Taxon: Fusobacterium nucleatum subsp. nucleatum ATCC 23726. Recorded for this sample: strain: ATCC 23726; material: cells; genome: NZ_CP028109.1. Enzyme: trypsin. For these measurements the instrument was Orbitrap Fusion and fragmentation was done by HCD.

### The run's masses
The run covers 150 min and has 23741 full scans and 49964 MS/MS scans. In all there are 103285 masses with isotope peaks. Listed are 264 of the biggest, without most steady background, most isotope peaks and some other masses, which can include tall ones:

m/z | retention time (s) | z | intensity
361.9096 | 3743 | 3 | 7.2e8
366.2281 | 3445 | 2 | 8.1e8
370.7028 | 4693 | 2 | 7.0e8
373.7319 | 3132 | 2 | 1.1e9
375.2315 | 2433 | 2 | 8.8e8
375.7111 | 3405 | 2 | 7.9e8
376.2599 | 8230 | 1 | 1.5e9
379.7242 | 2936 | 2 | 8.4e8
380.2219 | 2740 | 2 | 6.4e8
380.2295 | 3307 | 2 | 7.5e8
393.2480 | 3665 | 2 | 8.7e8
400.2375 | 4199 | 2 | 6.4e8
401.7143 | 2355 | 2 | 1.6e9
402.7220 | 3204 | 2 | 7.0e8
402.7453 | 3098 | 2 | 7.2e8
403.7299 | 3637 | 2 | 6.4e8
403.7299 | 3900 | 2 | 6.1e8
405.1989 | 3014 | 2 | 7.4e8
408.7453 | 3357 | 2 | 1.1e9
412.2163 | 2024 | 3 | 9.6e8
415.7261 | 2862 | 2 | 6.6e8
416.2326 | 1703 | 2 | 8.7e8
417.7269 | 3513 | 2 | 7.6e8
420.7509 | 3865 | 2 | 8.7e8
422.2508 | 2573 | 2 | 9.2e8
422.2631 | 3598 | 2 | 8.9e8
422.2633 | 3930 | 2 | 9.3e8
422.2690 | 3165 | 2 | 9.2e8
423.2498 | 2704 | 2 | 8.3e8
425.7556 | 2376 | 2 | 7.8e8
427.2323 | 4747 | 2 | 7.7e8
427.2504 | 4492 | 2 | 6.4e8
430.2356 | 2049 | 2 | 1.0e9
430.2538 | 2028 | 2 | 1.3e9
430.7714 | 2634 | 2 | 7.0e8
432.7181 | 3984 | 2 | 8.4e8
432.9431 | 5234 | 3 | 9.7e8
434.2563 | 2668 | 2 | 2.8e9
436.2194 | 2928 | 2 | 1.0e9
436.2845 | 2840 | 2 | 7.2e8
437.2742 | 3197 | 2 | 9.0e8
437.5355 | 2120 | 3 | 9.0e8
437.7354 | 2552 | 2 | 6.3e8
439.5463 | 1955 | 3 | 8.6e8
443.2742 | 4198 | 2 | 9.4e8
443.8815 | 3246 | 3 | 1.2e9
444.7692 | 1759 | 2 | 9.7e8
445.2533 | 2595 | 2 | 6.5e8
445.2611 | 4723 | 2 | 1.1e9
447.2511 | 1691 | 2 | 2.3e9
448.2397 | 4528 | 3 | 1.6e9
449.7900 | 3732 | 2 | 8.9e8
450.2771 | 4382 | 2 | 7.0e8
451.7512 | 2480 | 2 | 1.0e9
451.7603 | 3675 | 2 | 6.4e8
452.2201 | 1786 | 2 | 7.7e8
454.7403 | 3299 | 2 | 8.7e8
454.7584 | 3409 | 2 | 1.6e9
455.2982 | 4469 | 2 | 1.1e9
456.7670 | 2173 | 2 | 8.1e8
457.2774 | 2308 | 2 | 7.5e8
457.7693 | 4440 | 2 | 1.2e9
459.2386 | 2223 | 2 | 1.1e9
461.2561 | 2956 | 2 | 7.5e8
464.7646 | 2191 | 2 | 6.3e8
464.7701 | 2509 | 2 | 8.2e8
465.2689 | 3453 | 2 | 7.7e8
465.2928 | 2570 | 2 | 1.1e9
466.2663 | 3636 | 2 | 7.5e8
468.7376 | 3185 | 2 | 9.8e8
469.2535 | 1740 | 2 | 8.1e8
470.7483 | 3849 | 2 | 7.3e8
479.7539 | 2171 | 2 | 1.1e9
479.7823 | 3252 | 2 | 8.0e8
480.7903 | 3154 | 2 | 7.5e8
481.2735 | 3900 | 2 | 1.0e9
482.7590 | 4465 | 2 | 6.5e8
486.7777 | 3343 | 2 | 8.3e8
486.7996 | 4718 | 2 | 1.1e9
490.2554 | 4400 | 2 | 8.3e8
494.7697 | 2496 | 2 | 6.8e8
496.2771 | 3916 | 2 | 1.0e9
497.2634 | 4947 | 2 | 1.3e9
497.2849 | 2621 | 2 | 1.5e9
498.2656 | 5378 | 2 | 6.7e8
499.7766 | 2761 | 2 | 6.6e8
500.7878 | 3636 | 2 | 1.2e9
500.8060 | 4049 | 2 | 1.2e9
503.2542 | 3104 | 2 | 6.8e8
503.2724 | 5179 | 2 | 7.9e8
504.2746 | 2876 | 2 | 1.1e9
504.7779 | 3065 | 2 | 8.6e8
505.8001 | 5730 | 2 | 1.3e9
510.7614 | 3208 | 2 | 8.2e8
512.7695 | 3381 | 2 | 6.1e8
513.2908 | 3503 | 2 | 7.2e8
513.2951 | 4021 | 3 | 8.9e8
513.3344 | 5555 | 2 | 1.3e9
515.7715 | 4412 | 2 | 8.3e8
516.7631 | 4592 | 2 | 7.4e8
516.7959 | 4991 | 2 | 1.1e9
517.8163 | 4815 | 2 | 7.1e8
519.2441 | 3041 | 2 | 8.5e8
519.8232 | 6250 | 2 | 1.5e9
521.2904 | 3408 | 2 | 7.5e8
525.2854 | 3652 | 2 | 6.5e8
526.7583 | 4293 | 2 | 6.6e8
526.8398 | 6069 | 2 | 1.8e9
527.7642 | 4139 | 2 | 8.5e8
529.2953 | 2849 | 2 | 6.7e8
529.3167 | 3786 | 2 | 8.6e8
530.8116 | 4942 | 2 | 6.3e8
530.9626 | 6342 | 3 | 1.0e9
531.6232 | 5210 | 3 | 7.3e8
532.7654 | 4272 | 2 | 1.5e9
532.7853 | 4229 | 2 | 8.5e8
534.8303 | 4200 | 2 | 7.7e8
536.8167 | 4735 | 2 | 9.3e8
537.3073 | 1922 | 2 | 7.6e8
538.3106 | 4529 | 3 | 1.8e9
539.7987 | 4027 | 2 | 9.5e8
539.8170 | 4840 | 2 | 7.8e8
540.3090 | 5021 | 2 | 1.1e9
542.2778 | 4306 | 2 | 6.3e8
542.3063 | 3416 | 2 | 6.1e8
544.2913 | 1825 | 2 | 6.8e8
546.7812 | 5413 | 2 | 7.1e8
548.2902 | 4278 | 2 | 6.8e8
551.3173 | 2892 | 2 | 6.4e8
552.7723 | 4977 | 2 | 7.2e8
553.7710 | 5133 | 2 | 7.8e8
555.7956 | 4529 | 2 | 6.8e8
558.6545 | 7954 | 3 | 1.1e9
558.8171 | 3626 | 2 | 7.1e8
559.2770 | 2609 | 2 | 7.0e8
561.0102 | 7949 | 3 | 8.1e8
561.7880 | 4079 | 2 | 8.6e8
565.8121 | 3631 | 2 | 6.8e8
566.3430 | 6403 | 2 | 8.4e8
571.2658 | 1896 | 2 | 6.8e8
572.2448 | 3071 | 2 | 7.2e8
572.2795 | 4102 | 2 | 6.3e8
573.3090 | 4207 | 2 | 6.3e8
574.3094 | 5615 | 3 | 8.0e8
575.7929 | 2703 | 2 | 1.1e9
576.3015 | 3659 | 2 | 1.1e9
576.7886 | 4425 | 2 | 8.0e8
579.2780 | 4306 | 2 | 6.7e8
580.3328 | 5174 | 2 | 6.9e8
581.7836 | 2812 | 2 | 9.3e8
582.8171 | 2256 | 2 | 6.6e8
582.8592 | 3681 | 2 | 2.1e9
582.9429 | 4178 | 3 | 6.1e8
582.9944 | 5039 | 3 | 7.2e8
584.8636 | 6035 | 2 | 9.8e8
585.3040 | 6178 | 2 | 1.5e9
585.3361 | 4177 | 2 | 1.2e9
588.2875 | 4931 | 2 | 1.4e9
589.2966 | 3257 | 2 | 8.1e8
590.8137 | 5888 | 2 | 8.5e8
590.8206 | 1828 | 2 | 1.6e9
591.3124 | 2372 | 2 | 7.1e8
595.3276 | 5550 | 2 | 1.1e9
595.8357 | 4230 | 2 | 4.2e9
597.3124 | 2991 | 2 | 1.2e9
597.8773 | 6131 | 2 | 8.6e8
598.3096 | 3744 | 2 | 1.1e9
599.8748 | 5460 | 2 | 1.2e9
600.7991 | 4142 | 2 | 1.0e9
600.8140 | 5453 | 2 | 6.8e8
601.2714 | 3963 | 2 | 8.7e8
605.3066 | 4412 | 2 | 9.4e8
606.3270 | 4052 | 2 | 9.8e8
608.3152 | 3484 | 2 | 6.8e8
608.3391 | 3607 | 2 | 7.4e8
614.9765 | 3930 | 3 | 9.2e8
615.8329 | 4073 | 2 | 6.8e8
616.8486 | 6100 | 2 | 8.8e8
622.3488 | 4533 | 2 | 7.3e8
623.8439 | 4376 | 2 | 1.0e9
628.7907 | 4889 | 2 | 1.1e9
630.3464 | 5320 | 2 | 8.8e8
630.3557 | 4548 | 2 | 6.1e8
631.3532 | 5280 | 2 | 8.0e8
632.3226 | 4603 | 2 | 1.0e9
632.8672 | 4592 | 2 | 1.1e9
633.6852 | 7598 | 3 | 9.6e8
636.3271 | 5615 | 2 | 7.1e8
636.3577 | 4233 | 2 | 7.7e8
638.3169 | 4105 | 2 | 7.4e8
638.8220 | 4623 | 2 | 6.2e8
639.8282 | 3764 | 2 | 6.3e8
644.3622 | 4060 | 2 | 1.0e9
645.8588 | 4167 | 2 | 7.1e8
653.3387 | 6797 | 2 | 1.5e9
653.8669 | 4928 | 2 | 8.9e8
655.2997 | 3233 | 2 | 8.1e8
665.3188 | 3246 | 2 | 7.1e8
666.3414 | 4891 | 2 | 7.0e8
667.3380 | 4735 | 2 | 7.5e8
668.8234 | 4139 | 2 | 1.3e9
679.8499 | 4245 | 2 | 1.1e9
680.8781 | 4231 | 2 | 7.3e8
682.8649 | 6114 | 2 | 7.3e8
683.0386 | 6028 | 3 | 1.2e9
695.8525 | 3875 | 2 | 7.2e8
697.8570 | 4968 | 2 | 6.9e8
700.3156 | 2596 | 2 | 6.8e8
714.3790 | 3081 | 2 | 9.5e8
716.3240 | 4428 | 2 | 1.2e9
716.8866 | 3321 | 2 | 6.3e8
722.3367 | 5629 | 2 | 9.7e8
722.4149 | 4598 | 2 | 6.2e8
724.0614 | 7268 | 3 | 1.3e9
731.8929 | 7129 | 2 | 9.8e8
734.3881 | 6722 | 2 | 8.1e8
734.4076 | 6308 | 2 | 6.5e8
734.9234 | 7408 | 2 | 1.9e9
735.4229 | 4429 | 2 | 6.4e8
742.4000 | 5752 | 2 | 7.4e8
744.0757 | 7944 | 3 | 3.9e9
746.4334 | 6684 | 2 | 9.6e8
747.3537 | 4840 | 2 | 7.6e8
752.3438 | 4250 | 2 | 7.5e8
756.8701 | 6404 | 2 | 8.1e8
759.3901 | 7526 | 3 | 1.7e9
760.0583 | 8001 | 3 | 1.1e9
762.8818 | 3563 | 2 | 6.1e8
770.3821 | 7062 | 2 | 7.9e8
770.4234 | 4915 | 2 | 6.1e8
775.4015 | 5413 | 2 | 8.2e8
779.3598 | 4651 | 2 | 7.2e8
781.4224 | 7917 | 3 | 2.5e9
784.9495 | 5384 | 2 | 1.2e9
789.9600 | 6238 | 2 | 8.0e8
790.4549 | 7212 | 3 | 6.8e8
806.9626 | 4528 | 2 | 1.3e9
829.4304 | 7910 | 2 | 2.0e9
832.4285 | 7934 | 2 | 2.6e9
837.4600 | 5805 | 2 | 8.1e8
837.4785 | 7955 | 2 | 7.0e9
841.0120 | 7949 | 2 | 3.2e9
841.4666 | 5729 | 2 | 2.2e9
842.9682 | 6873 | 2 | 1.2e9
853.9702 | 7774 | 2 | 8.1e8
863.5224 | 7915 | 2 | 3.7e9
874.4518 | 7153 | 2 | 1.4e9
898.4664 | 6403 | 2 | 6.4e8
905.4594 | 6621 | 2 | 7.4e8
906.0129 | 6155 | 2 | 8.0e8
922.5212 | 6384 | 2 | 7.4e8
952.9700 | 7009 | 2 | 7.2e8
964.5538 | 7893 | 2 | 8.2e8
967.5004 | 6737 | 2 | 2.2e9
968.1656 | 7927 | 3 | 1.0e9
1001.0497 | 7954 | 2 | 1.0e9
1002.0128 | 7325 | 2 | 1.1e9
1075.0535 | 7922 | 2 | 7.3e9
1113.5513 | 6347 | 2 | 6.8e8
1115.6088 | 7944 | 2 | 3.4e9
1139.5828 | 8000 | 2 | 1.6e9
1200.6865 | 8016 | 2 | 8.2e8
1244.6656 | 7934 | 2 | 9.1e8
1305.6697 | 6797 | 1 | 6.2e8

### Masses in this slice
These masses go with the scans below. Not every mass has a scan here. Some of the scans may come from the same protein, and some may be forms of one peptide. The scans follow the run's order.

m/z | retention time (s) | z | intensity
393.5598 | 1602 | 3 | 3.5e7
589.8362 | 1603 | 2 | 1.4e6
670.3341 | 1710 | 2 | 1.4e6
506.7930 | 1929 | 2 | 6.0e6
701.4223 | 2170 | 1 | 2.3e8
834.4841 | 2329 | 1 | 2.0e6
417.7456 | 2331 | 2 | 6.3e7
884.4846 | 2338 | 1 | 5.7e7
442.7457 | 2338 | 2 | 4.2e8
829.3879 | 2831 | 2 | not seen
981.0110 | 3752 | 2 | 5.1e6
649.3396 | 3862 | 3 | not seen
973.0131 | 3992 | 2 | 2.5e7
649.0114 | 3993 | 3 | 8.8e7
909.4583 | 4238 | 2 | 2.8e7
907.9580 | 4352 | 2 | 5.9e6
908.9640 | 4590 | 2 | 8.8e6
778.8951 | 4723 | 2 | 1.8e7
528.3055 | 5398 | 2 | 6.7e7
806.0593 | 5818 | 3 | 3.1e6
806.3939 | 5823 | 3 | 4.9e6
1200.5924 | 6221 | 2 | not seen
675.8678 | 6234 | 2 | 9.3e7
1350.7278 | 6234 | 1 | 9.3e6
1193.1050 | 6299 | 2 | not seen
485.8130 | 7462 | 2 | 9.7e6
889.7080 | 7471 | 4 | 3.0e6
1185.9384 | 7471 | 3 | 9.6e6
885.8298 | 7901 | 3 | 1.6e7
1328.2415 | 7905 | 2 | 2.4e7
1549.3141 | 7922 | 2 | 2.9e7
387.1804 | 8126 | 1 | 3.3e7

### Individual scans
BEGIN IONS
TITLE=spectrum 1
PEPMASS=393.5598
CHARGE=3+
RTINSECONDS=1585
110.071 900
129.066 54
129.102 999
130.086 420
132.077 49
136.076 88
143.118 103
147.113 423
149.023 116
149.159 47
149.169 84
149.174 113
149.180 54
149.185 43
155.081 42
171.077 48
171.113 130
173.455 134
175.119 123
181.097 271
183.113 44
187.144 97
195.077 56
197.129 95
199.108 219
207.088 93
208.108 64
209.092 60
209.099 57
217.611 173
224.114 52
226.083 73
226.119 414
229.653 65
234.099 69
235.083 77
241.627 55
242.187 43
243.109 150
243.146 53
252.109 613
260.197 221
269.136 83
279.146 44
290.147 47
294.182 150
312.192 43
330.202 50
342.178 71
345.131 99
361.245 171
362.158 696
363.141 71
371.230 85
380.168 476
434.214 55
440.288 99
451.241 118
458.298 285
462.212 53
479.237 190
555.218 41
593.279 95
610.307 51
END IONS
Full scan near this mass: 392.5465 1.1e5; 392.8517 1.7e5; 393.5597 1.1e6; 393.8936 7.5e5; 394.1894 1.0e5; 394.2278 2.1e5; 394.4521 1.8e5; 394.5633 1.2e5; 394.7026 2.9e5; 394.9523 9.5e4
Putative peptide: HNQVNKPTLK - 0.99
Peaks accounted for: imm(H) at 110.071 | y1-H2O at 129.102 | y1-NH3 at 130.086 | y1 at 147.113 | int. PT-CO at 171.113 | int. PT-H2O at 181.097 | int. PT at 199.108 | a2 at 224.114 | y4++ at 229.653 | b2-H2O at 234.099 | b2-NH3 at 235.083 | y2-H2O at 242.187 | int. NQ at 243.109 | int. NK at 243.146 | b2 at 252.109 | y2 at 260.197 | int. PTL-H2O at 294.182 | int. PTL at 312.192 | int. NQV at 342.178 | y3 at 361.245 | b3-H2O at 362.158 | b3-NH3 at 363.141 | b3 at 380.168 | y4-H2O at 440.288 | a4 at 451.241 | y4 at 458.298 | b4-NH3 at 462.212 | b4 at 479.237 | b5 at 593.279

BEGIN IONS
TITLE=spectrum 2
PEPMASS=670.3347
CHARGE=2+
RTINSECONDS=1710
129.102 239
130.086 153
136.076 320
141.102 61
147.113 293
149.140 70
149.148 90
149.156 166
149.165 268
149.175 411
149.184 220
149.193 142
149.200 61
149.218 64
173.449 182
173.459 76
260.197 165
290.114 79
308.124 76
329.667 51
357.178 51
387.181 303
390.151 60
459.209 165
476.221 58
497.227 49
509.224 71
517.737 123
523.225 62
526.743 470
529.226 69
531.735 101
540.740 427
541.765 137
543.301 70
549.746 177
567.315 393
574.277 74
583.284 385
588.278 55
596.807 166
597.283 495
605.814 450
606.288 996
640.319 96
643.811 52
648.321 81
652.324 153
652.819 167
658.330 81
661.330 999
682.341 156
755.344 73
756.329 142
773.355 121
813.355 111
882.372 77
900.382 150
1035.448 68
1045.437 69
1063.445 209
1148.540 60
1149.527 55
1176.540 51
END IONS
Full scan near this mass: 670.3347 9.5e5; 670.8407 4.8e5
Putative peptide: ETRRDDGSYIK - 0.99
Peaks accounted for: y1-H2O at 129.102 | y1-NH3 at 130.086 | imm(Y) at 136.076 | y1 at 147.113 | y2 at 260.197 | int. GSY-H2O at 290.114 | int. GSY at 308.124 | b5++ at 329.667 | b6++ at 387.181 | b8++ at 459.209 | b9-H2O++ at 531.735 | b9++ at 540.740 | b4 at 543.301 | y5 at 567.315 | b10-H2O++ at 588.278 | y10-H2O++ at 596.807 | b10++ at 597.283 | y10++ at 605.814 | b5-H2O at 640.319 | b5 at 658.330 | prec-H2O++ at 661.330 | y6 at 682.341 | b6-H2O at 755.344 | b6-NH3 at 756.329 | b6 at 773.355 | b7-NH3 at 813.355 | b8-NH3 at 900.382 | b9-NH3 at 1063.445 | b10-NH3 at 1176.540

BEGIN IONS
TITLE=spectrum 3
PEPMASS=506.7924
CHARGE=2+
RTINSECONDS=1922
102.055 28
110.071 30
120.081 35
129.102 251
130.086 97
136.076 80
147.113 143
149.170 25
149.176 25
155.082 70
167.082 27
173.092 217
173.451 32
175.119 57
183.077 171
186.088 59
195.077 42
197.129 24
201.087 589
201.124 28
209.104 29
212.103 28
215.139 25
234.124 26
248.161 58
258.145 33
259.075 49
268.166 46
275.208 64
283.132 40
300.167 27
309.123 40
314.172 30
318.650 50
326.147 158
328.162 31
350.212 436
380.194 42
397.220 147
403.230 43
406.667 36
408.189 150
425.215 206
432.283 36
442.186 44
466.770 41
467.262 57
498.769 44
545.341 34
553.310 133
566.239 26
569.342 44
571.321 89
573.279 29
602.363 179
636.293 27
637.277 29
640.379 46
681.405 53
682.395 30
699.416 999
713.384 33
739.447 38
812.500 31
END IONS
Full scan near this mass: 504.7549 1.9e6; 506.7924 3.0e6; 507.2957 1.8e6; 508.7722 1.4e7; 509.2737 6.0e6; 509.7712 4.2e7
Putative peptide: EAIPGGNVKK - 0.99
Peaks accounted for: a1 at 102.055 | y1-H2O at 129.102 | y1-NH3 at 130.086 | y1 at 147.113 | int. PG at 155.082 | a2 at 173.092 | b2-H2O at 183.077 | b2 at 201.087 | int. PGG at 212.103 | int. IPG at 268.166 | y2 at 275.208 | b3 at 314.172 | int. PGGN at 326.147 | int. GGNV at 328.162 | y7++ at 350.212 | int. PGGNV at 425.215 | y5 at 545.341 | int. PGGNVK at 553.310 | y6 at 602.363 | y7-NH3 at 682.395 | y7 at 699.416 | y8 at 812.500

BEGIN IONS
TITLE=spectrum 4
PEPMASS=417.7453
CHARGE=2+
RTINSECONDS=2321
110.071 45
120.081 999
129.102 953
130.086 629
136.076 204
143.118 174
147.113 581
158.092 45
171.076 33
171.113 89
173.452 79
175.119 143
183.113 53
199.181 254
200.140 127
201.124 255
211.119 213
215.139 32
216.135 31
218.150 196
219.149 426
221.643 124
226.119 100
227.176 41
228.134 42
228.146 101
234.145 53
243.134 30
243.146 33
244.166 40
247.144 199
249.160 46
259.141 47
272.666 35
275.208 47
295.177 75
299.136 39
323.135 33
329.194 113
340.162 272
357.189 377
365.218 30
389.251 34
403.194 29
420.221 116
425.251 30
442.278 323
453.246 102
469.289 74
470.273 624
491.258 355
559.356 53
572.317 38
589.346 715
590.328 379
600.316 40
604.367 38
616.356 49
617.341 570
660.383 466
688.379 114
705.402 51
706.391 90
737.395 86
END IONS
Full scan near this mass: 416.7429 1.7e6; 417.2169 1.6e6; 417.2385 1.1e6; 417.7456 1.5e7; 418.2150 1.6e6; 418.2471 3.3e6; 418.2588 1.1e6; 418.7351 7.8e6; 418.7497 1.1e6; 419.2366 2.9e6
Putative peptide: ARELFAK - 0.99
Peaks accounted for: imm(F) at 120.081 | y1-H2O at 129.102 | y1-NH3 at 130.086 | y1 at 147.113 | y2-H2O at 200.140 | y2-NH3 at 201.124 | b2-NH3 at 211.119 | int. EL-CO at 215.139 | y2 at 218.150 | b2 at 228.146 | int. EL at 243.134 | a3 at 329.194 | b3-NH3 at 340.162 | b3 at 357.189 | y3 at 365.218 | a4 at 442.278 | b4-NH3 at 453.246 | b4 at 470.273 | a5 at 589.346 | b5-NH3 at 600.316 | b5 at 617.341 | a6 at 660.383 | b6 at 688.379
Looks chimeric with: VFVAGSTR, 2+, precursor 418.74. Ions: y1 at 175.119 | b2 at 247.144 | y4 at 420.221 | y5 at 491.258 | y6 at 590.328 | y7 at 737.395

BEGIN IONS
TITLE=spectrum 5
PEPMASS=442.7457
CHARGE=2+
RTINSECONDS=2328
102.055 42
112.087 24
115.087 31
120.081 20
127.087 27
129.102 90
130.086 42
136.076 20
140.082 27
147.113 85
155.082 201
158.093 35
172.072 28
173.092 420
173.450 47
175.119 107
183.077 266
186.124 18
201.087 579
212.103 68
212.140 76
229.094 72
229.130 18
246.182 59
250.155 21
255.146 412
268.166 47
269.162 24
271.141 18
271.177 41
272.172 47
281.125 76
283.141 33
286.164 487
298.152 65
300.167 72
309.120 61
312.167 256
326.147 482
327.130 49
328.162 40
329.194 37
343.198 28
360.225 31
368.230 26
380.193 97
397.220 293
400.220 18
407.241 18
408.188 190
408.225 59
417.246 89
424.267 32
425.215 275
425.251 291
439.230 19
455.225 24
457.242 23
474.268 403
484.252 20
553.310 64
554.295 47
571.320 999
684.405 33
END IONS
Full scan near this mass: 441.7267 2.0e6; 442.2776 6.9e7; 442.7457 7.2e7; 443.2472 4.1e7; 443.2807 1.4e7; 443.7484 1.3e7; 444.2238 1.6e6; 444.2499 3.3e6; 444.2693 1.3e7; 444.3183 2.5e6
Relative to scan 3, the neutral mass is about 128.09 Da lighter. Recurring here: that scan's b2 and y1. Shifted by that mass, divided by the ion's charge: scan 3's y5 to 417.246 (y4 here), y6 to 474.268 (y5 here), y7 to 571.320 (y6 here), y7++ to 286.164 (y6++ here), y8 to 684.405 (y7 here).
Putative peptide: EAIPGGNVK - 0.99
Peaks accounted for: a1 at 102.055 | int. PG-CO at 127.087 | y1-H2O at 129.102 | y1-NH3 at 130.086 | y1 at 147.113 | int. PG at 155.082 | int. GN at 172.072 | a2 at 173.092 | b2-H2O at 183.077 | b2 at 201.087 | int. PGG at 212.103 | int. GGN at 229.094 | y2 at 246.182 | int. IPG at 268.166 | int. GNV at 271.141 | y6++ at 286.164 | int. PGGN at 326.147 | int. GGNV at 328.162 | y3-NH3 at 343.198 | y3 at 360.225 | y4-NH3 at 400.220 | y4 at 417.246 | int. PGGNV at 425.215 | y5-NH3 at 457.242 | y5 at 474.268 | y6-NH3 at 554.295 | y6 at 571.320 | y7 at 684.405

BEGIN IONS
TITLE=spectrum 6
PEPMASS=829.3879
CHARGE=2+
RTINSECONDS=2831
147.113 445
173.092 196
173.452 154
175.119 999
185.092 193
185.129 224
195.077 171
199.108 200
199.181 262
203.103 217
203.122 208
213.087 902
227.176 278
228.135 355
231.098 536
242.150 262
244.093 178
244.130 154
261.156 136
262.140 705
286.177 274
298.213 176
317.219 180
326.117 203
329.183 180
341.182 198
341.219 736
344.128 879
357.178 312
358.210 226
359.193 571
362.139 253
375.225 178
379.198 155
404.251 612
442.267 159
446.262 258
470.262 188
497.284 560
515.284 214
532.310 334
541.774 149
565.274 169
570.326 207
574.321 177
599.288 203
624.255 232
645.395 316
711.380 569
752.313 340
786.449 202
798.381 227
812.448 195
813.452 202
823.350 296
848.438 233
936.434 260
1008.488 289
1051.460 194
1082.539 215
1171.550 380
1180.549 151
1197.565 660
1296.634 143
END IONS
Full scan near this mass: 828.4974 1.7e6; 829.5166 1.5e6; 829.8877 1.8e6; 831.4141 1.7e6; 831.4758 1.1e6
Putative peptide: ETMVN(deam)SFHHQAIDK - 0.65 or ETMVN(deam)SFHHQALDK - 0.30
These differ only by I and L, which have the same mass.
Peaks accounted for (best match): y1 at 147.113 | a2 at 203.103 | b2-H2O at 213.087 | b2 at 231.098 | y2-H2O at 244.130 | y2 at 262.140 | b3-H2O at 344.128 | b3 at 362.139 | y3 at 375.225 | y4 at 446.262 | y9++ at 541.774 | y5 at 574.321 | y10++ at 599.288 | y6 at 711.380 | y7 at 848.438 | y9 at 1082.539 | y10-NH3 at 1180.549 | y10 at 1197.565 | y11 at 1296.634

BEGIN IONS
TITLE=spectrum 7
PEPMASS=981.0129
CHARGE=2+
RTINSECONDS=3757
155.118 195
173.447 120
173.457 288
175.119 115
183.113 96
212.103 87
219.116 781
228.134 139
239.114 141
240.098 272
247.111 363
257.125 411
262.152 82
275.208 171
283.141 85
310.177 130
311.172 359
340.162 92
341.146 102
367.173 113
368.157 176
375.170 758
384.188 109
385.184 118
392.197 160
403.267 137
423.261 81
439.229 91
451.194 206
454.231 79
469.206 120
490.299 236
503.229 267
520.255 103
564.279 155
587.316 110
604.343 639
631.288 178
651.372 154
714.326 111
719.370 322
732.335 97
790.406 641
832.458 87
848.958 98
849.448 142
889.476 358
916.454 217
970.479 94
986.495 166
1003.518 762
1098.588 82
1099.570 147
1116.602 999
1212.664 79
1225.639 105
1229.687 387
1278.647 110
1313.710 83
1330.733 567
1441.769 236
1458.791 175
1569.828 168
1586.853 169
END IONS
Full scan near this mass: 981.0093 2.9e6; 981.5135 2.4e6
Putative peptide: M(ox)VQQQTILNVADNSGAKK - 0.99
Peaks accounted for: b2-CH4SO at 183.113 | a2 at 219.116 | int. VQ at 228.134 | b2 at 247.111 | int. QQ at 257.125 | y2 at 275.208 | b3-CH4SO at 311.172 | b3 at 375.170 | int. QQQ at 385.184 | y4 at 403.267 | b4-CH4SO at 439.229 | y5 at 490.299 | b4 at 503.229 | y6-NH3 at 587.316 | y6 at 604.343 | b5 at 631.288 | b6-H2O at 714.326 | y7 at 719.370 | b6 at 732.335 | y8 at 790.406 | y16-H2O++ at 848.958 | y16-NH3++ at 849.448 | y9 at 889.476 | y10-NH3 at 986.495 | y10 at 1003.518 | y11-H2O at 1098.588 | y11-NH3 at 1099.570 | y11 at 1116.602 | y12-NH3 at 1212.664 | y12 at 1229.687 | y13-NH3 at 1313.710 | y13 at 1330.733 | y14-NH3 at 1441.769 | y14 at 1458.791 | y15-NH3 at 1569.828 | y15 at 1586.853

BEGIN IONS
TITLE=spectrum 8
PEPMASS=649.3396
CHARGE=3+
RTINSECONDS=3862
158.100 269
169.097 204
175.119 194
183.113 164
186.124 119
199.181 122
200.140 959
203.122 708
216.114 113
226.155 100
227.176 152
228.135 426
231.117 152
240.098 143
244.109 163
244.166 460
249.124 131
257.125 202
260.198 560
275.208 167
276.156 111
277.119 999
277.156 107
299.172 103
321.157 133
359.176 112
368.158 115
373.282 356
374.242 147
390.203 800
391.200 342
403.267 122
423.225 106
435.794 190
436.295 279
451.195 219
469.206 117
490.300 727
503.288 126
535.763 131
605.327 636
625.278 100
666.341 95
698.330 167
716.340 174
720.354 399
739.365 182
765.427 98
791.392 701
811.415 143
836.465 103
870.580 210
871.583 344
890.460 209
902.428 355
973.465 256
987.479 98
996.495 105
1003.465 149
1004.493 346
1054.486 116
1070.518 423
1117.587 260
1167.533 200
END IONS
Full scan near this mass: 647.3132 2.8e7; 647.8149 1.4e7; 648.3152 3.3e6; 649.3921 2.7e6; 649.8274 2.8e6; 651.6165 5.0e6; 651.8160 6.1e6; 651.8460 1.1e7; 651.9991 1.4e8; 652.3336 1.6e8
Against scan 7, this peptide measures about 15.01 Da lighter. The peaks in common include scan 7's y2, y4 and y5.
Putative peptide: MVQQQTILNVADN(deam)SGAKK - 0.99
Peaks accounted for: a2 at 203.122 | b2 at 231.117 | y2 at 275.208 | b3 at 359.176 | y4 at 403.267 | y5 at 490.300 | y6 at 605.327 | b6-H2O at 698.330 | b6 at 716.340 | y7 at 720.354 | y8 at 791.392 | b7-H2O at 811.415 | y9 at 890.460 | y10-NH3 at 987.479 | y11 at 1117.587

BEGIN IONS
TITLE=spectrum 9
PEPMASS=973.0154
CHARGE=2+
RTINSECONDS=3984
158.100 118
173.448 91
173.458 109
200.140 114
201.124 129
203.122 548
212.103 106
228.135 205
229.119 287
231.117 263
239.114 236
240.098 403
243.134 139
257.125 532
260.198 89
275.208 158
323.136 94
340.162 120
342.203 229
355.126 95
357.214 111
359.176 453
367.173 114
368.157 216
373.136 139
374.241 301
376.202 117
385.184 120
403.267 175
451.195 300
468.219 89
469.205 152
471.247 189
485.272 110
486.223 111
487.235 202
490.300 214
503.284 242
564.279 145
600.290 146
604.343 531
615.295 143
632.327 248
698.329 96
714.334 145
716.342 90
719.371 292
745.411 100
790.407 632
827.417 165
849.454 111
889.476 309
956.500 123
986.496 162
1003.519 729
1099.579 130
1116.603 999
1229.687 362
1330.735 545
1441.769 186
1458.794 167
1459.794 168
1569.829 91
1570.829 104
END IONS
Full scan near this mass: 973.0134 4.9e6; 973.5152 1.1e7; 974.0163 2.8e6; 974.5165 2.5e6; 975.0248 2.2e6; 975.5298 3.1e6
Compared with scan 8, the neutral mass is about 0.98 Da lighter. The peaks in common include scan 8's b2, b3, b6, y2, y4 and y5. Shifted by that mass: that scan's y6 to 604.343, y7 to 719.371, y8 to 790.407, y9 to 889.476, y11 to 1116.603.
Putative peptide: MVQQQTILNVADNSGAKK - 0.99
Peaks accounted for: int. AK at 200.140 | a2 at 203.122 | int. VQ at 228.135 | b2 at 231.117 | int. QQ at 257.125 | y2 at 275.208 | b3 at 359.176 | int. QQQ at 385.184 | y4 at 403.267 | b4 at 487.235 | y5 at 490.300 | y6 at 604.343 | b5 at 615.295 | b6-H2O at 698.329 | b6 at 716.342 | y7 at 719.371 | y8 at 790.407 | y16-NH3++ at 849.454 | y9 at 889.476 | y10-NH3 at 986.496 | y10 at 1003.519 | y11-NH3 at 1099.579 | y11 at 1116.603 | y12 at 1229.687 | y13 at 1330.735 | y14-NH3 at 1441.769 | y14 at 1458.794 | y14 isotope at 1459.794 | y15-NH3 at 1569.829 | y15-NH3 isotope at 1570.829

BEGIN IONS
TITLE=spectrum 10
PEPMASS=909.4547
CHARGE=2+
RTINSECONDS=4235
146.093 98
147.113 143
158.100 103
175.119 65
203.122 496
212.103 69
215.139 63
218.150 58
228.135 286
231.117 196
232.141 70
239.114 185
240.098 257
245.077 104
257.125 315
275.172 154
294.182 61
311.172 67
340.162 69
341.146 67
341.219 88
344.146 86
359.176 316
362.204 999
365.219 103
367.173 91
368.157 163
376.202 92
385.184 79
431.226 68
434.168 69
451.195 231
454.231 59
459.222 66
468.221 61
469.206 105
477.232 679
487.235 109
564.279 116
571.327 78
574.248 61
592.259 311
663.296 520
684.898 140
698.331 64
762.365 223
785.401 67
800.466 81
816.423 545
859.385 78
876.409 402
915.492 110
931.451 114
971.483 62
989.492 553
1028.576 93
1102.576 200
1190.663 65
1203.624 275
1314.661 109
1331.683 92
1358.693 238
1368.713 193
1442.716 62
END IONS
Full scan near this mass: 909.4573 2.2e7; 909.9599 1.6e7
Compared with scan 8, the neutral mass is about 128.10 Da lighter. Shared peaks include that scan's b2 and b3. Shifted by that mass: scan 8's y4 to 275.172 (y3 here), y5 to 362.204 (y4 here), y6 to 477.232 (y5 here), y7 to 592.259 (y6 here), y8 to 663.296 (y7 here).
Putative peptide: MVQQQTILNVADN(deam)SGAK - 0.99
Peaks accounted for: y1 at 147.113 | a2 at 203.122 | int. TI at 215.139 | y2 at 218.150 | int. VQ at 228.135 | b2 at 231.117 | int. QQ at 257.125 | y3 at 275.172 | int. ILN at 341.219 | b3 at 359.176 | y4 at 362.204 | int. QQQ at 385.184 | y5-H2O at 459.222 | y5 at 477.232 | b4 at 487.235 | y6-H2O at 574.248 | y6 at 592.259 | y7 at 663.296 | b6-H2O at 698.331 | y8 at 762.365 | y15-H2O++ at 785.401 | y9-NH3 at 859.385 | y9 at 876.409 | y10-H2O at 971.483 | y10 at 989.492 | y11 at 1102.576 | y12 at 1203.624 | y13-NH3 at 1314.661 | y13 at 1331.683 | y14-NH3 at 1442.716

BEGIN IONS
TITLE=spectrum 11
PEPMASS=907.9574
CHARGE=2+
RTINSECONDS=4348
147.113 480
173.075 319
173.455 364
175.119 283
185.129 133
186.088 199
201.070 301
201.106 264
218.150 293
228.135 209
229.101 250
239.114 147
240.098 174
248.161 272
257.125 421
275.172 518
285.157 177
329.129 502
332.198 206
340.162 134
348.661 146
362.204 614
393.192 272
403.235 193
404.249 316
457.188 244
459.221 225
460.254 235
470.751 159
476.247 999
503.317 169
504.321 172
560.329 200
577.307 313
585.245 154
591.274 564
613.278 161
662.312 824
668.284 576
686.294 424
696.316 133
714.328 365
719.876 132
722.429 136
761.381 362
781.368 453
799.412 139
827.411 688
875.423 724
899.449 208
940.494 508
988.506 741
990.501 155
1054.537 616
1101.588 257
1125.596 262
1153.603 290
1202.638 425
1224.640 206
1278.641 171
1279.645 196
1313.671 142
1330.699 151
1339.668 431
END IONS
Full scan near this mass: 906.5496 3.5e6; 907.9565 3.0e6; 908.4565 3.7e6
Putative peptide: none found

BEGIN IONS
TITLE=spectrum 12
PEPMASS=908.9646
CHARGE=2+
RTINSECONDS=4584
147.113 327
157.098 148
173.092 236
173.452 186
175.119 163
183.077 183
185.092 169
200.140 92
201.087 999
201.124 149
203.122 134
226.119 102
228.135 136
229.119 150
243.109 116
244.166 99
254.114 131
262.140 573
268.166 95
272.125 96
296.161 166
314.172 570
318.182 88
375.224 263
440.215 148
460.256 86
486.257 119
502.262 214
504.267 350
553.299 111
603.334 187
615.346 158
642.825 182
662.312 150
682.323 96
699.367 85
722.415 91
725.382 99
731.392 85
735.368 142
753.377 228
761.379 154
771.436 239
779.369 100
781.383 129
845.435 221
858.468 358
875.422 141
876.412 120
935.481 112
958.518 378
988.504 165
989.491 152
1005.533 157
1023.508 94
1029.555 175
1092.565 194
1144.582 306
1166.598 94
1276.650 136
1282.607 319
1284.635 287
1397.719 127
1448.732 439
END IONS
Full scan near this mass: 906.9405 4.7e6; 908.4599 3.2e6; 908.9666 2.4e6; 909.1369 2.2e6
Compared with scan 10, the neutral mass is about 0.98 Da lighter. The peaks in common include scan 10's y1. Shifted by that mass: scan 10's y7 to 662.312, y8 to 761.379, y9 to 875.422, y10 to 988.504.
Putative peptide: MVQQQTILNVADNSGAK - 0.90
Peaks accounted for: y1 at 147.113 | y2-H2O at 200.140 | y2-NH3 at 201.124 | a2 at 203.122 | y7 at 662.312 | y8 at 761.379 | y9 at 875.422 | y10 at 988.504

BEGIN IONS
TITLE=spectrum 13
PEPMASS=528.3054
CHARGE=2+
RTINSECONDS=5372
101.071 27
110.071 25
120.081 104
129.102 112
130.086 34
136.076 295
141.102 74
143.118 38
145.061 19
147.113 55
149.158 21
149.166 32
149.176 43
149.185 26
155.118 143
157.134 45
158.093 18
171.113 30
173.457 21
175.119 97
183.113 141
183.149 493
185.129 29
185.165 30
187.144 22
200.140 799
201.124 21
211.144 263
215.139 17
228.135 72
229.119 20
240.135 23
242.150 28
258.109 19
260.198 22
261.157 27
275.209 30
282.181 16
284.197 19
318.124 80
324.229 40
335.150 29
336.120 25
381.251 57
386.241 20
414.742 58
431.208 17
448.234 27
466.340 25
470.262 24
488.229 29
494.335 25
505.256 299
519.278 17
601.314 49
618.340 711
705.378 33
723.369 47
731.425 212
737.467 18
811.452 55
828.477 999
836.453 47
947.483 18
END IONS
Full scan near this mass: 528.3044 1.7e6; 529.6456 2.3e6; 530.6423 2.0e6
Putative peptide: NIPILGIC(cam)R - 0.85 or NIPIIGIC(cam)R - 0.10
These differ only by I and L, which have the same mass.
Peaks accounted for (best match): int. LG-CO at 143.118 | y1-NH3 at 158.093 | int. LG at 171.113 | y1 at 175.119 | int. IP-CO at 183.149 | a2 at 200.140 | int. IP at 211.144 | b2 at 228.135 | int. ILG at 284.197 | y2-NH3 at 318.124 | int. IPI at 324.229 | y2 at 335.150 | int. PILG at 381.251 | y7++ at 414.742 | y3-NH3 at 431.208 | y3 at 448.234 | y4-NH3 at 488.229 | int. PILGI at 494.335 | y4 at 505.256 | y5-NH3 at 601.314 | y5 at 618.340 | y6 at 731.425 | y7-NH3 at 811.452 | y7 at 828.477

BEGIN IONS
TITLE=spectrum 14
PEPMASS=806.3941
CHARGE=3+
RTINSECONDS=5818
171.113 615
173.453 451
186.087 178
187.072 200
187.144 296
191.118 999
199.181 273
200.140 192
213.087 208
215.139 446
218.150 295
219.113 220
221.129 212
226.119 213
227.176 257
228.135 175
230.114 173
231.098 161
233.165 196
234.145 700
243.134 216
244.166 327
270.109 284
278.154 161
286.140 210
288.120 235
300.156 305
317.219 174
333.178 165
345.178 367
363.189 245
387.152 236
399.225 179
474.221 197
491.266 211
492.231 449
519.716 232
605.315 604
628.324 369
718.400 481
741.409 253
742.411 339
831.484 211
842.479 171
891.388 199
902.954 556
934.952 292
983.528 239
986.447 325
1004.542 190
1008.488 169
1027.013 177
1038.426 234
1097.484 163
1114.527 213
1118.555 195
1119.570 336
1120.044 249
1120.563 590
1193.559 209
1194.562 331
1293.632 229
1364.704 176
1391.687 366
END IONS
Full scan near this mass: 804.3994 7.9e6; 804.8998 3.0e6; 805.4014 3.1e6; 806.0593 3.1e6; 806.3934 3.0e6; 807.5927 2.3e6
Putative peptide: LGETFPERDTYEM(ox)ILLEESK via the M+1 peak - 0.90 or IGETFPERDTYEM(ox)ILLEESK via the M+1 peak - 0.05
These differ only by I and L, which have the same mass.
Peaks accounted for (best match): b2 at 171.113 | y2 at 234.145 | int. GET-H2O at 270.109 | int. GET at 288.120 | b3 at 300.156 | y3-H2O at 345.178 | y3 at 363.189 | y4-H2O at 474.221 | y4 at 492.231 | y5 at 605.315 | y6 at 718.400 | y7 at 831.484 | y15-CH4SO++ at 902.954 | y15++ at 934.952 | y16++ at 1008.488 | y18-H2O++ at 1114.527

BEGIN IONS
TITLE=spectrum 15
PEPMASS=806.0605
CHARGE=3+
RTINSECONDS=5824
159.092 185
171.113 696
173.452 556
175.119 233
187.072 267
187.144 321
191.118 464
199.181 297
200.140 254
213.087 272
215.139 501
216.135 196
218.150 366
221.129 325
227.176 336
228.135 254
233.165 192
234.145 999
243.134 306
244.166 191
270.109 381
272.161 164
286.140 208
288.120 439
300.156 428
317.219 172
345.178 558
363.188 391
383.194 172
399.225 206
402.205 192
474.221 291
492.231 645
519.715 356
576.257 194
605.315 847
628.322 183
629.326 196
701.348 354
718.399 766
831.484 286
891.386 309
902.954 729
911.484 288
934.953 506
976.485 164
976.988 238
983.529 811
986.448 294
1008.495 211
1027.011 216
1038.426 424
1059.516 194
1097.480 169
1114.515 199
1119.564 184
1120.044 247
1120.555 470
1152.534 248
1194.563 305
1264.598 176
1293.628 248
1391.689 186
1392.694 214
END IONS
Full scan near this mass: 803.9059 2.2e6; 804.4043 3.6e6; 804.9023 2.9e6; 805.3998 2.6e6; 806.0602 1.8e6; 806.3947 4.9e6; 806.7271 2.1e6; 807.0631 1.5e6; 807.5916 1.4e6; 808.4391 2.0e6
Putative peptide: LGETFPERDTYEM(ox)ILLEESK - 0.90 or IGETFPERDTYEM(ox)ILLEESK - 0.05
These differ only by I and L, which have the same mass.
Peaks accounted for (best match): b2 at 171.113 | y2-H2O at 216.135 | y2 at 234.145 | int. GET-H2O at 270.109 | a3 at 272.161 | int. GET at 288.120 | b3 at 300.156 | y3-H2O at 345.178 | y3 at 363.188 | b4-H2O at 383.194 | y4-H2O at 474.221 | y4 at 492.231 | y5 at 605.315 | y6 at 718.399 | y7 at 831.484 | y15-CH4SO++ at 902.954 | y15++ at 934.953 | y16-CH4SO++ at 976.485 | y16-CH4SO++ isotope at 976.988 | y16++ at 1008.495

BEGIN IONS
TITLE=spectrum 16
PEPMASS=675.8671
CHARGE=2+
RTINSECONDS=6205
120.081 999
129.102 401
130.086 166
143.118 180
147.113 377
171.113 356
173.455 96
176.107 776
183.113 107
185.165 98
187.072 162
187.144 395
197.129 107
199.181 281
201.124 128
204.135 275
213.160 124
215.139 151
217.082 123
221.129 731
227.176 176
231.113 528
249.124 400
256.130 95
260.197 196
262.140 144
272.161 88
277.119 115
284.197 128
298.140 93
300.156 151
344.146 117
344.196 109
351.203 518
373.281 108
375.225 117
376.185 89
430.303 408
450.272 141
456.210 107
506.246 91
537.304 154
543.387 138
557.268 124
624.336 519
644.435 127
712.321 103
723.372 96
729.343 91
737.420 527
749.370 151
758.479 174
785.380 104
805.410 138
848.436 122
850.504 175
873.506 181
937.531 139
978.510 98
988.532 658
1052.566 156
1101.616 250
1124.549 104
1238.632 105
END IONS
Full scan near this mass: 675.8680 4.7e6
Putative peptide: IGENSIISSVFGK - 0.99
Peaks accounted for: imm(F) at 120.081 | y1-H2O at 129.102 | y1-NH3 at 130.086 | a2 at 143.118 | y1 at 147.113 | b2 at 171.113 | y2 at 204.135 | a3 at 272.161 | b3 at 300.156 | y3 at 351.203 | y4 at 450.272 | y5 at 537.304 | y6 at 624.336 | y7 at 737.420 | y8 at 850.504 | y9 at 937.531

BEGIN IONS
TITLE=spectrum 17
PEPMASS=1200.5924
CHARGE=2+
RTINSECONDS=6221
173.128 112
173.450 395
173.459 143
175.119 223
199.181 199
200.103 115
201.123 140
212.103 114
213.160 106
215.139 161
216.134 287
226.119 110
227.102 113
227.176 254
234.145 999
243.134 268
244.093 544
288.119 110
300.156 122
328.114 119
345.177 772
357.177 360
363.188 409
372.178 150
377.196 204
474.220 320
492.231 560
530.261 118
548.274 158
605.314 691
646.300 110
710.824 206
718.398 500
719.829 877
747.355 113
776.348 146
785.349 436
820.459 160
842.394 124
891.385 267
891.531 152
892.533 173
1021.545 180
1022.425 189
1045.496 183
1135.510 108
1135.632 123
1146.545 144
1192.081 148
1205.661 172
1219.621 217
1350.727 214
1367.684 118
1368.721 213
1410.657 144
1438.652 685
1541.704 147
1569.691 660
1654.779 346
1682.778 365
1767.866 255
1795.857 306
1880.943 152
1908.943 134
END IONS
Against scan 15, the neutral mass is about 15.99 Da lighter. The peaks in common include that scan's b3, y2, y3, y4, y5 and y6.
Putative peptide: LGETFPERDTYEMILLEESK - 0.90 or IGETFPERDTYEMILLEESK - 0.05
These differ only by I and L, which have the same mass.
Peaks accounted for (best match): int. IL-CO at 199.181 | int. LE-CO at 215.139 | y2-H2O at 216.134 | int. PE at 227.102 | int. IL at 227.176 | y2 at 234.145 | int. LE at 243.134 | int. GET at 288.119 | b3 at 300.156 | y3-H2O at 345.177 | y3 at 363.188 | int. LEE at 372.178 | y4-H2O at 474.220 | y4 at 492.231 | b5-H2O at 530.261 | b5 at 548.274 | y5 at 605.314 | b11-H2O++ at 646.300 | b12-H2O++ at 710.824 | y6 at 718.398 | b12++ at 719.829 | b13-H2O++ at 776.348 | b13++ at 785.349 | b9 at 1045.496 | b10 at 1146.545 | prec-NH3++ at 1192.081 | a12 at 1410.657 | b12 at 1438.652 | a13 at 1541.704 | b13 at 1569.691 | a14 at 1654.779 | b14 at 1682.778 | a15 at 1767.866 | b15 at 1795.857 | a16 at 1880.943 | b16 at 1908.943

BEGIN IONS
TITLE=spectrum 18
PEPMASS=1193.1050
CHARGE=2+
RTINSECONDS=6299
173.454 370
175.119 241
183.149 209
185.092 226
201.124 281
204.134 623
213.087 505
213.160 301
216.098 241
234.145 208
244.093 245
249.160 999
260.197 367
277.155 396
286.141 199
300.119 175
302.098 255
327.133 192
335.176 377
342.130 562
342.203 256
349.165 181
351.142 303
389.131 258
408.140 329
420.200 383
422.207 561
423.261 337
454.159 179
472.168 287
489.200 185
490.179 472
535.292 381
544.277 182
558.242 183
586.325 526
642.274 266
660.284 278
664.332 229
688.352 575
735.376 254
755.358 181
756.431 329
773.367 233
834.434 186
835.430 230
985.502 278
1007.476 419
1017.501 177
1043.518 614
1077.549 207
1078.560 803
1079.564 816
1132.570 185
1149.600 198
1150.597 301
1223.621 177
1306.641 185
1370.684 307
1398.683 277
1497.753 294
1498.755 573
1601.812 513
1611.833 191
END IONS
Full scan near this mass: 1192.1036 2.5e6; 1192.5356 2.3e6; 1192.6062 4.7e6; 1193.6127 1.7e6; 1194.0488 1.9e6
Putative peptide: no confident match
Some peaks fit a peptide that may have been co-isolated: TSEGDIGILPNHAPFVAELSMGK, 2+, precursor 1192.10. Ions: y2 at 204.134 | y3 at 335.176 | y4 at 422.207 | b5 at 490.179 | y5 at 535.292 | b7 at 660.284 | y6 at 664.332 | y7 at 735.376 | b8 at 773.367 | y8 at 834.434 | y10 at 1078.560 | y11 at 1149.600 | y14 at 1497.753

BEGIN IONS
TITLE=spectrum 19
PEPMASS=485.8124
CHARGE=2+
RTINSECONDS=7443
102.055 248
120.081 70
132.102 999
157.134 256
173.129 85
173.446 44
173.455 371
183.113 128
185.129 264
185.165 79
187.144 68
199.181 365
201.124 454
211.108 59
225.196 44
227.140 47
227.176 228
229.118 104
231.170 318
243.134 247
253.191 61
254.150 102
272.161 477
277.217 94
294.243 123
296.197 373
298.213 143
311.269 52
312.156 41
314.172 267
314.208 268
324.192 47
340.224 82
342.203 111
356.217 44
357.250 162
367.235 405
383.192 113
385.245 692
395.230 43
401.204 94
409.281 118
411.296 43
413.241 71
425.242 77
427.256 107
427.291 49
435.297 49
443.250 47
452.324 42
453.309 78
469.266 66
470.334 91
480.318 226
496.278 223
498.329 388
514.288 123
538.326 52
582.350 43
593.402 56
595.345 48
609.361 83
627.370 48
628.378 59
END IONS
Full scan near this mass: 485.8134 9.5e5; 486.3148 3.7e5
Putative peptide: ILSLAIEVI - 0.90
Peaks accounted for: imm(E) at 102.055 | y1 at 132.102 | a2 at 199.181 | b2 at 227.176 | y2 at 231.170 | int. SLA-H2O at 254.150 | int. SLA at 272.161 | b3-H2O at 296.197 | int. LAI at 298.213 | int. AIE at 314.172 | b3 at 314.208 | y3-H2O at 342.203 | int. LSLA at 385.245 | b4-H2O at 409.281 | int. AIEV at 413.241 | int. LAIE at 427.256 | b4 at 427.291 | a5 at 470.334 | b5-H2O at 480.318 | b5 at 498.329 | b6-H2O at 593.402

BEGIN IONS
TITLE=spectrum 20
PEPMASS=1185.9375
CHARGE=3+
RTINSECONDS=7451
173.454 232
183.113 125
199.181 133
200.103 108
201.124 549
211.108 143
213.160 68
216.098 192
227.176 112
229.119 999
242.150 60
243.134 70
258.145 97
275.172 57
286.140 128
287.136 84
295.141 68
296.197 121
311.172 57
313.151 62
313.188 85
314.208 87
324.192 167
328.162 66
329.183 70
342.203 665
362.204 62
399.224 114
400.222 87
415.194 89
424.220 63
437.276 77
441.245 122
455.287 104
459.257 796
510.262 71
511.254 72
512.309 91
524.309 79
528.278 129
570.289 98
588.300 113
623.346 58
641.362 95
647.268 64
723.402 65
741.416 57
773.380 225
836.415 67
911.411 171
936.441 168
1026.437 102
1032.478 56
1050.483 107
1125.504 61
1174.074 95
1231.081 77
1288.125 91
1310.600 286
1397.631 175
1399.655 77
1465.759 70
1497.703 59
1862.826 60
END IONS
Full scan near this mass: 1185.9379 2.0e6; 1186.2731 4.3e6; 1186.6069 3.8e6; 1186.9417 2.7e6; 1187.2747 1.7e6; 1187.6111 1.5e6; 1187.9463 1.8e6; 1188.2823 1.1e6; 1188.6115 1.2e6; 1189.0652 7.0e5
Putative peptide: EVIISQAQLIDGLILSGGHDVSPYNYGQEPSQK - 0.90
Peaks accounted for: int. II-CO at 199.181 | int. QA at 200.103 | a2 at 201.124 | b2-H2O at 211.108 | int. VI at 213.160 | int. SQ at 216.098 | int. II at 227.176 | b2 at 229.119 | int. QL at 242.150 | y2-NH3 at 258.145 | y2 at 275.172 | y5-NH3++ at 286.140 | int. SQA at 287.136 | int. PSQ-H2O at 295.141 | int. ISQ-H2O at 311.172 | int. PSQ at 313.151 | int. AQL at 313.188 | a3 at 314.208 | b3-H2O at 324.192 | int. QAQ at 328.162 | int. ISQ at 329.183 | b3 at 342.203 | y3 at 362.204 | int. LIDG at 399.224 | int. ISQA at 400.222 | int. SQAQ at 415.194 | b4-H2O at 437.276 | y4-H2O at 441.245 | b4 at 455.287 | y4 at 459.257 | b5-H2O at 524.309 | y5-H2O at 570.289 | y5 at 588.300 | b7-H2O at 723.402 | b7 at 741.416 | y7 at 773.380 | y8 at 936.441 | y9-H2O at 1032.478 | y9 at 1050.483 | y23++ at 1231.081 | y11 at 1310.600 | y12 at 1397.631 | y17 at 1862.826

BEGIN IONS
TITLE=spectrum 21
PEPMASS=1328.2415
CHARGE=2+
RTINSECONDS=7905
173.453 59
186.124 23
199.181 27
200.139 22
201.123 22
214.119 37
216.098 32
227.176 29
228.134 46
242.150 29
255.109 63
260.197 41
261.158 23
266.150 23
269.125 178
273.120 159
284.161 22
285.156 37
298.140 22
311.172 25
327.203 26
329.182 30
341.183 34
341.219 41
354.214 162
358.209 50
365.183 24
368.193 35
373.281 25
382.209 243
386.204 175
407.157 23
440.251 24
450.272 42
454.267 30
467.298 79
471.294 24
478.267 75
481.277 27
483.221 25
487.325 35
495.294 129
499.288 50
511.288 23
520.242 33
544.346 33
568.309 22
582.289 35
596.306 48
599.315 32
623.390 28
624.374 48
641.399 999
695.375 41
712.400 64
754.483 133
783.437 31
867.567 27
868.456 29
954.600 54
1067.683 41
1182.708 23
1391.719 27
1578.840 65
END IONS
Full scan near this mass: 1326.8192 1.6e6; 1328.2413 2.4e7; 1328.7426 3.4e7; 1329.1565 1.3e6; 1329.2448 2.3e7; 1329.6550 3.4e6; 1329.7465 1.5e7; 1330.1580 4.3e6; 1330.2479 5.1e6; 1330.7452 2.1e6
Putative peptide: GSQLINVAAGGTLYQDLSLIPGNILK - 0.99
Peaks accounted for: int. NV-CO at 186.124 | int. LI-CO at 199.181 | int. IN-CO at 200.139 | int. LS at 201.123 | int. NV at 214.119 | int. SQ at 216.098 | int. LI at 227.176 | int. IN at 228.134 | int. QL at 242.150 | b3-H2O at 255.109 | y2 at 260.197 | int. PGN at 269.125 | b3 at 273.120 | int. NVA at 285.156 | int. SQL-H2O at 311.172 | int. INV at 327.203 | int. SQL at 329.182 | int. LIN at 341.219 | a4 at 358.209 | b4-H2O at 368.193 | y3 at 373.281 | int. IPGN at 382.209 | b4 at 386.204 | int. YQD at 407.157 | a5 at 471.294 | b5-H2O at 481.277 | y4 at 487.325 | int. PGNIL at 495.294 | b5 at 499.288 | int. LYQD at 520.242 | y5 at 544.346 | b6-NH3 at 596.306 | y6-NH3 at 624.374 | y6 at 641.399 | b7-NH3 at 695.375 | b7 at 712.400 | y7 at 754.483 | b8 at 783.437 | y8 at 867.567 | y9 at 954.600 | y10 at 1067.683 | y11 at 1182.708

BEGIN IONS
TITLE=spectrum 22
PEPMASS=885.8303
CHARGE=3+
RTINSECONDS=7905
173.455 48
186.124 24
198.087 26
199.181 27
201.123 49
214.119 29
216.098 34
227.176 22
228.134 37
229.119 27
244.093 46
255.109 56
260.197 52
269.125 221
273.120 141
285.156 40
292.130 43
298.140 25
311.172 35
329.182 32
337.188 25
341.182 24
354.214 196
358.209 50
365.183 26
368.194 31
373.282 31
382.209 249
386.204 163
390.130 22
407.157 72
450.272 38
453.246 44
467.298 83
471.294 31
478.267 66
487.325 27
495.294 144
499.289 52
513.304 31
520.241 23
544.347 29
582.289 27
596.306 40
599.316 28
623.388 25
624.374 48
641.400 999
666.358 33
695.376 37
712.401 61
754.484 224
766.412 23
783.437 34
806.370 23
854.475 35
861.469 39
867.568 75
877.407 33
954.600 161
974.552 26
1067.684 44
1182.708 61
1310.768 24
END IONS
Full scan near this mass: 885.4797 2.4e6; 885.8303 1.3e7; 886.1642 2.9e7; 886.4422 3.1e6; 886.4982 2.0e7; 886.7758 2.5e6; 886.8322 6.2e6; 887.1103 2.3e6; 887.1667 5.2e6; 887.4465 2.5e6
The same neutral mass as scan 21, at another charge and at about the same time. The peaks in common include scan 21's y4, y5, y6, y7, y8, y9, y10 and y11.
Putative peptide: GSQLINVAAGGTLYQDLSLIPGNILK - 0.99
Peaks accounted for: int. NV-CO at 186.124 | int. SQ-H2O at 198.087 | int. LI-CO at 199.181 | int. LS at 201.123 | int. NV at 214.119 | int. SQ at 216.098 | int. LI at 227.176 | int. IN at 228.134 | int. DL at 229.119 | int. QD at 244.093 | b3-H2O at 255.109 | y2 at 260.197 | int. PGN at 269.125 | b3 at 273.120 | int. NVA at 285.156 | int. YQ at 292.130 | int. SQL-H2O at 311.172 | int. SQL at 329.182 | a4 at 358.209 | b4-H2O at 368.194 | y3 at 373.282 | int. IPGN at 382.209 | b4 at 386.204 | int. YQD at 407.157 | a5 at 471.294 | y4 at 487.325 | int. PGNIL at 495.294 | b5 at 499.289 | int. LYQD at 520.241 | y5 at 544.347 | b6-NH3 at 596.306 | y6-NH3 at 624.374 | y6 at 641.400 | b7-NH3 at 695.376 | b7 at 712.401 | y7 at 754.484 | b8-NH3 at 766.412 | b8 at 783.437 | b9 at 854.475 | y8 at 867.568 | y9 at 954.600 | y10 at 1067.684 | y11 at 1182.708 | y12 at 1310.768

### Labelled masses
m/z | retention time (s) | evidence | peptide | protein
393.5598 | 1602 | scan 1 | HNQVNKPTLK | Peptidase C26 (D5REA4)
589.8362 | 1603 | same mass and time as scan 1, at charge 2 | HNQVNKPTLK | Peptidase C26 (D5REA4)
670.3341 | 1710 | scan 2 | ETRRDDGSYIK | rplN
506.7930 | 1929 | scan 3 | EAIPGGNVKK | rplN
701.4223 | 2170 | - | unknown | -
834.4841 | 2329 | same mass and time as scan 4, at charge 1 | ARELFAK | Peptidase C26 (D5REA4)
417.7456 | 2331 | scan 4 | ARELFAK | Peptidase C26 (D5REA4)
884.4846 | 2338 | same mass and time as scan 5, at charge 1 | EAIPGGNVK | rplN
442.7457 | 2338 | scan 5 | EAIPGGNVK | rplN
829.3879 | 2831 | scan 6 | ETMVN(deam)SFHHQAIDK (I or L uncertain) | Peptidase C26 (D5REA4)
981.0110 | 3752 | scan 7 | M(ox)VQQQTILNVADNSGAKK | rplN
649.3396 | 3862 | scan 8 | MVQQQTILNVADN(deam)SGAKK | rplN
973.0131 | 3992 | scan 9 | MVQQQTILNVADNSGAKK | rplN
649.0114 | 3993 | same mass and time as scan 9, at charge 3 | MVQQQTILNVADNSGAKK | rplN
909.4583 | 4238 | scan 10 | MVQQQTILNVADN(deam)SGAK | rplN
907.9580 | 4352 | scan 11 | unknown | -
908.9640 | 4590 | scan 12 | MVQQQTILNVADNSGAK | rplN
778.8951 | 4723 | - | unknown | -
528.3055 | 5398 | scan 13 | NIPILGIC(cam)R | Peptidase C26 (D5REA4)
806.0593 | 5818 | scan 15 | LGETFPERDTYEM(ox)ILLEESK | Peptidase C26 (D5REA4)
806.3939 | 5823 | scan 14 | LGETFPERDTYEM(ox)ILLEESK via the M+1 peak | Peptidase C26 (D5REA4)
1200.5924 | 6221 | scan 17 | LGETFPERDTYEMILLEESK | Peptidase C26 (D5REA4)
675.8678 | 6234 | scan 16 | IGENSIISSVFGK | Peptidase C26 (D5REA4)
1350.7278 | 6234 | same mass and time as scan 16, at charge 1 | IGENSIISSVFGK | Peptidase C26 (D5REA4)
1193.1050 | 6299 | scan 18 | unknown | -
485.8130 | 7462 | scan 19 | ILSLAIEVI | rplN
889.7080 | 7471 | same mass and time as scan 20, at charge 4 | EVIISQAQLIDGLILSGGHDVSPYNYGQEPSQK | Peptidase C26 (D5REA4)
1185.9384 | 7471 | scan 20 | EVIISQAQLIDGLILSGGHDVSPYNYGQEPSQK | Peptidase C26 (D5REA4)
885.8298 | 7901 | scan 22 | GSQLINVAAGGTLYQDLSLIPGNILK | Peptidase C26 (D5REA4)
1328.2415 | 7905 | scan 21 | GSQLINVAAGGTLYQDLSLIPGNILK | Peptidase C26 (D5REA4)
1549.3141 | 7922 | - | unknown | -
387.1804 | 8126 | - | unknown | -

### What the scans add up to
- Scans 1, 4, 6, 13, 14, 15, 16, 17, 20, 21 and 22: 8 peptides of Peptidase C26 (HMPREF0397_1539, D5REA4). These scans cover residues 54-106, 109-153, 159-185 and 229-235 of its 243 residues.
- Scans 2, 3, 5, 7, 8, 9, 10, 12 and 19: 6 peptides of Large ribosomal subunit protein uL14 (rplN, Q8RIG5). These scans cover residues 1-18, 45-54, 68-78 and 114-122 of its 122 residues.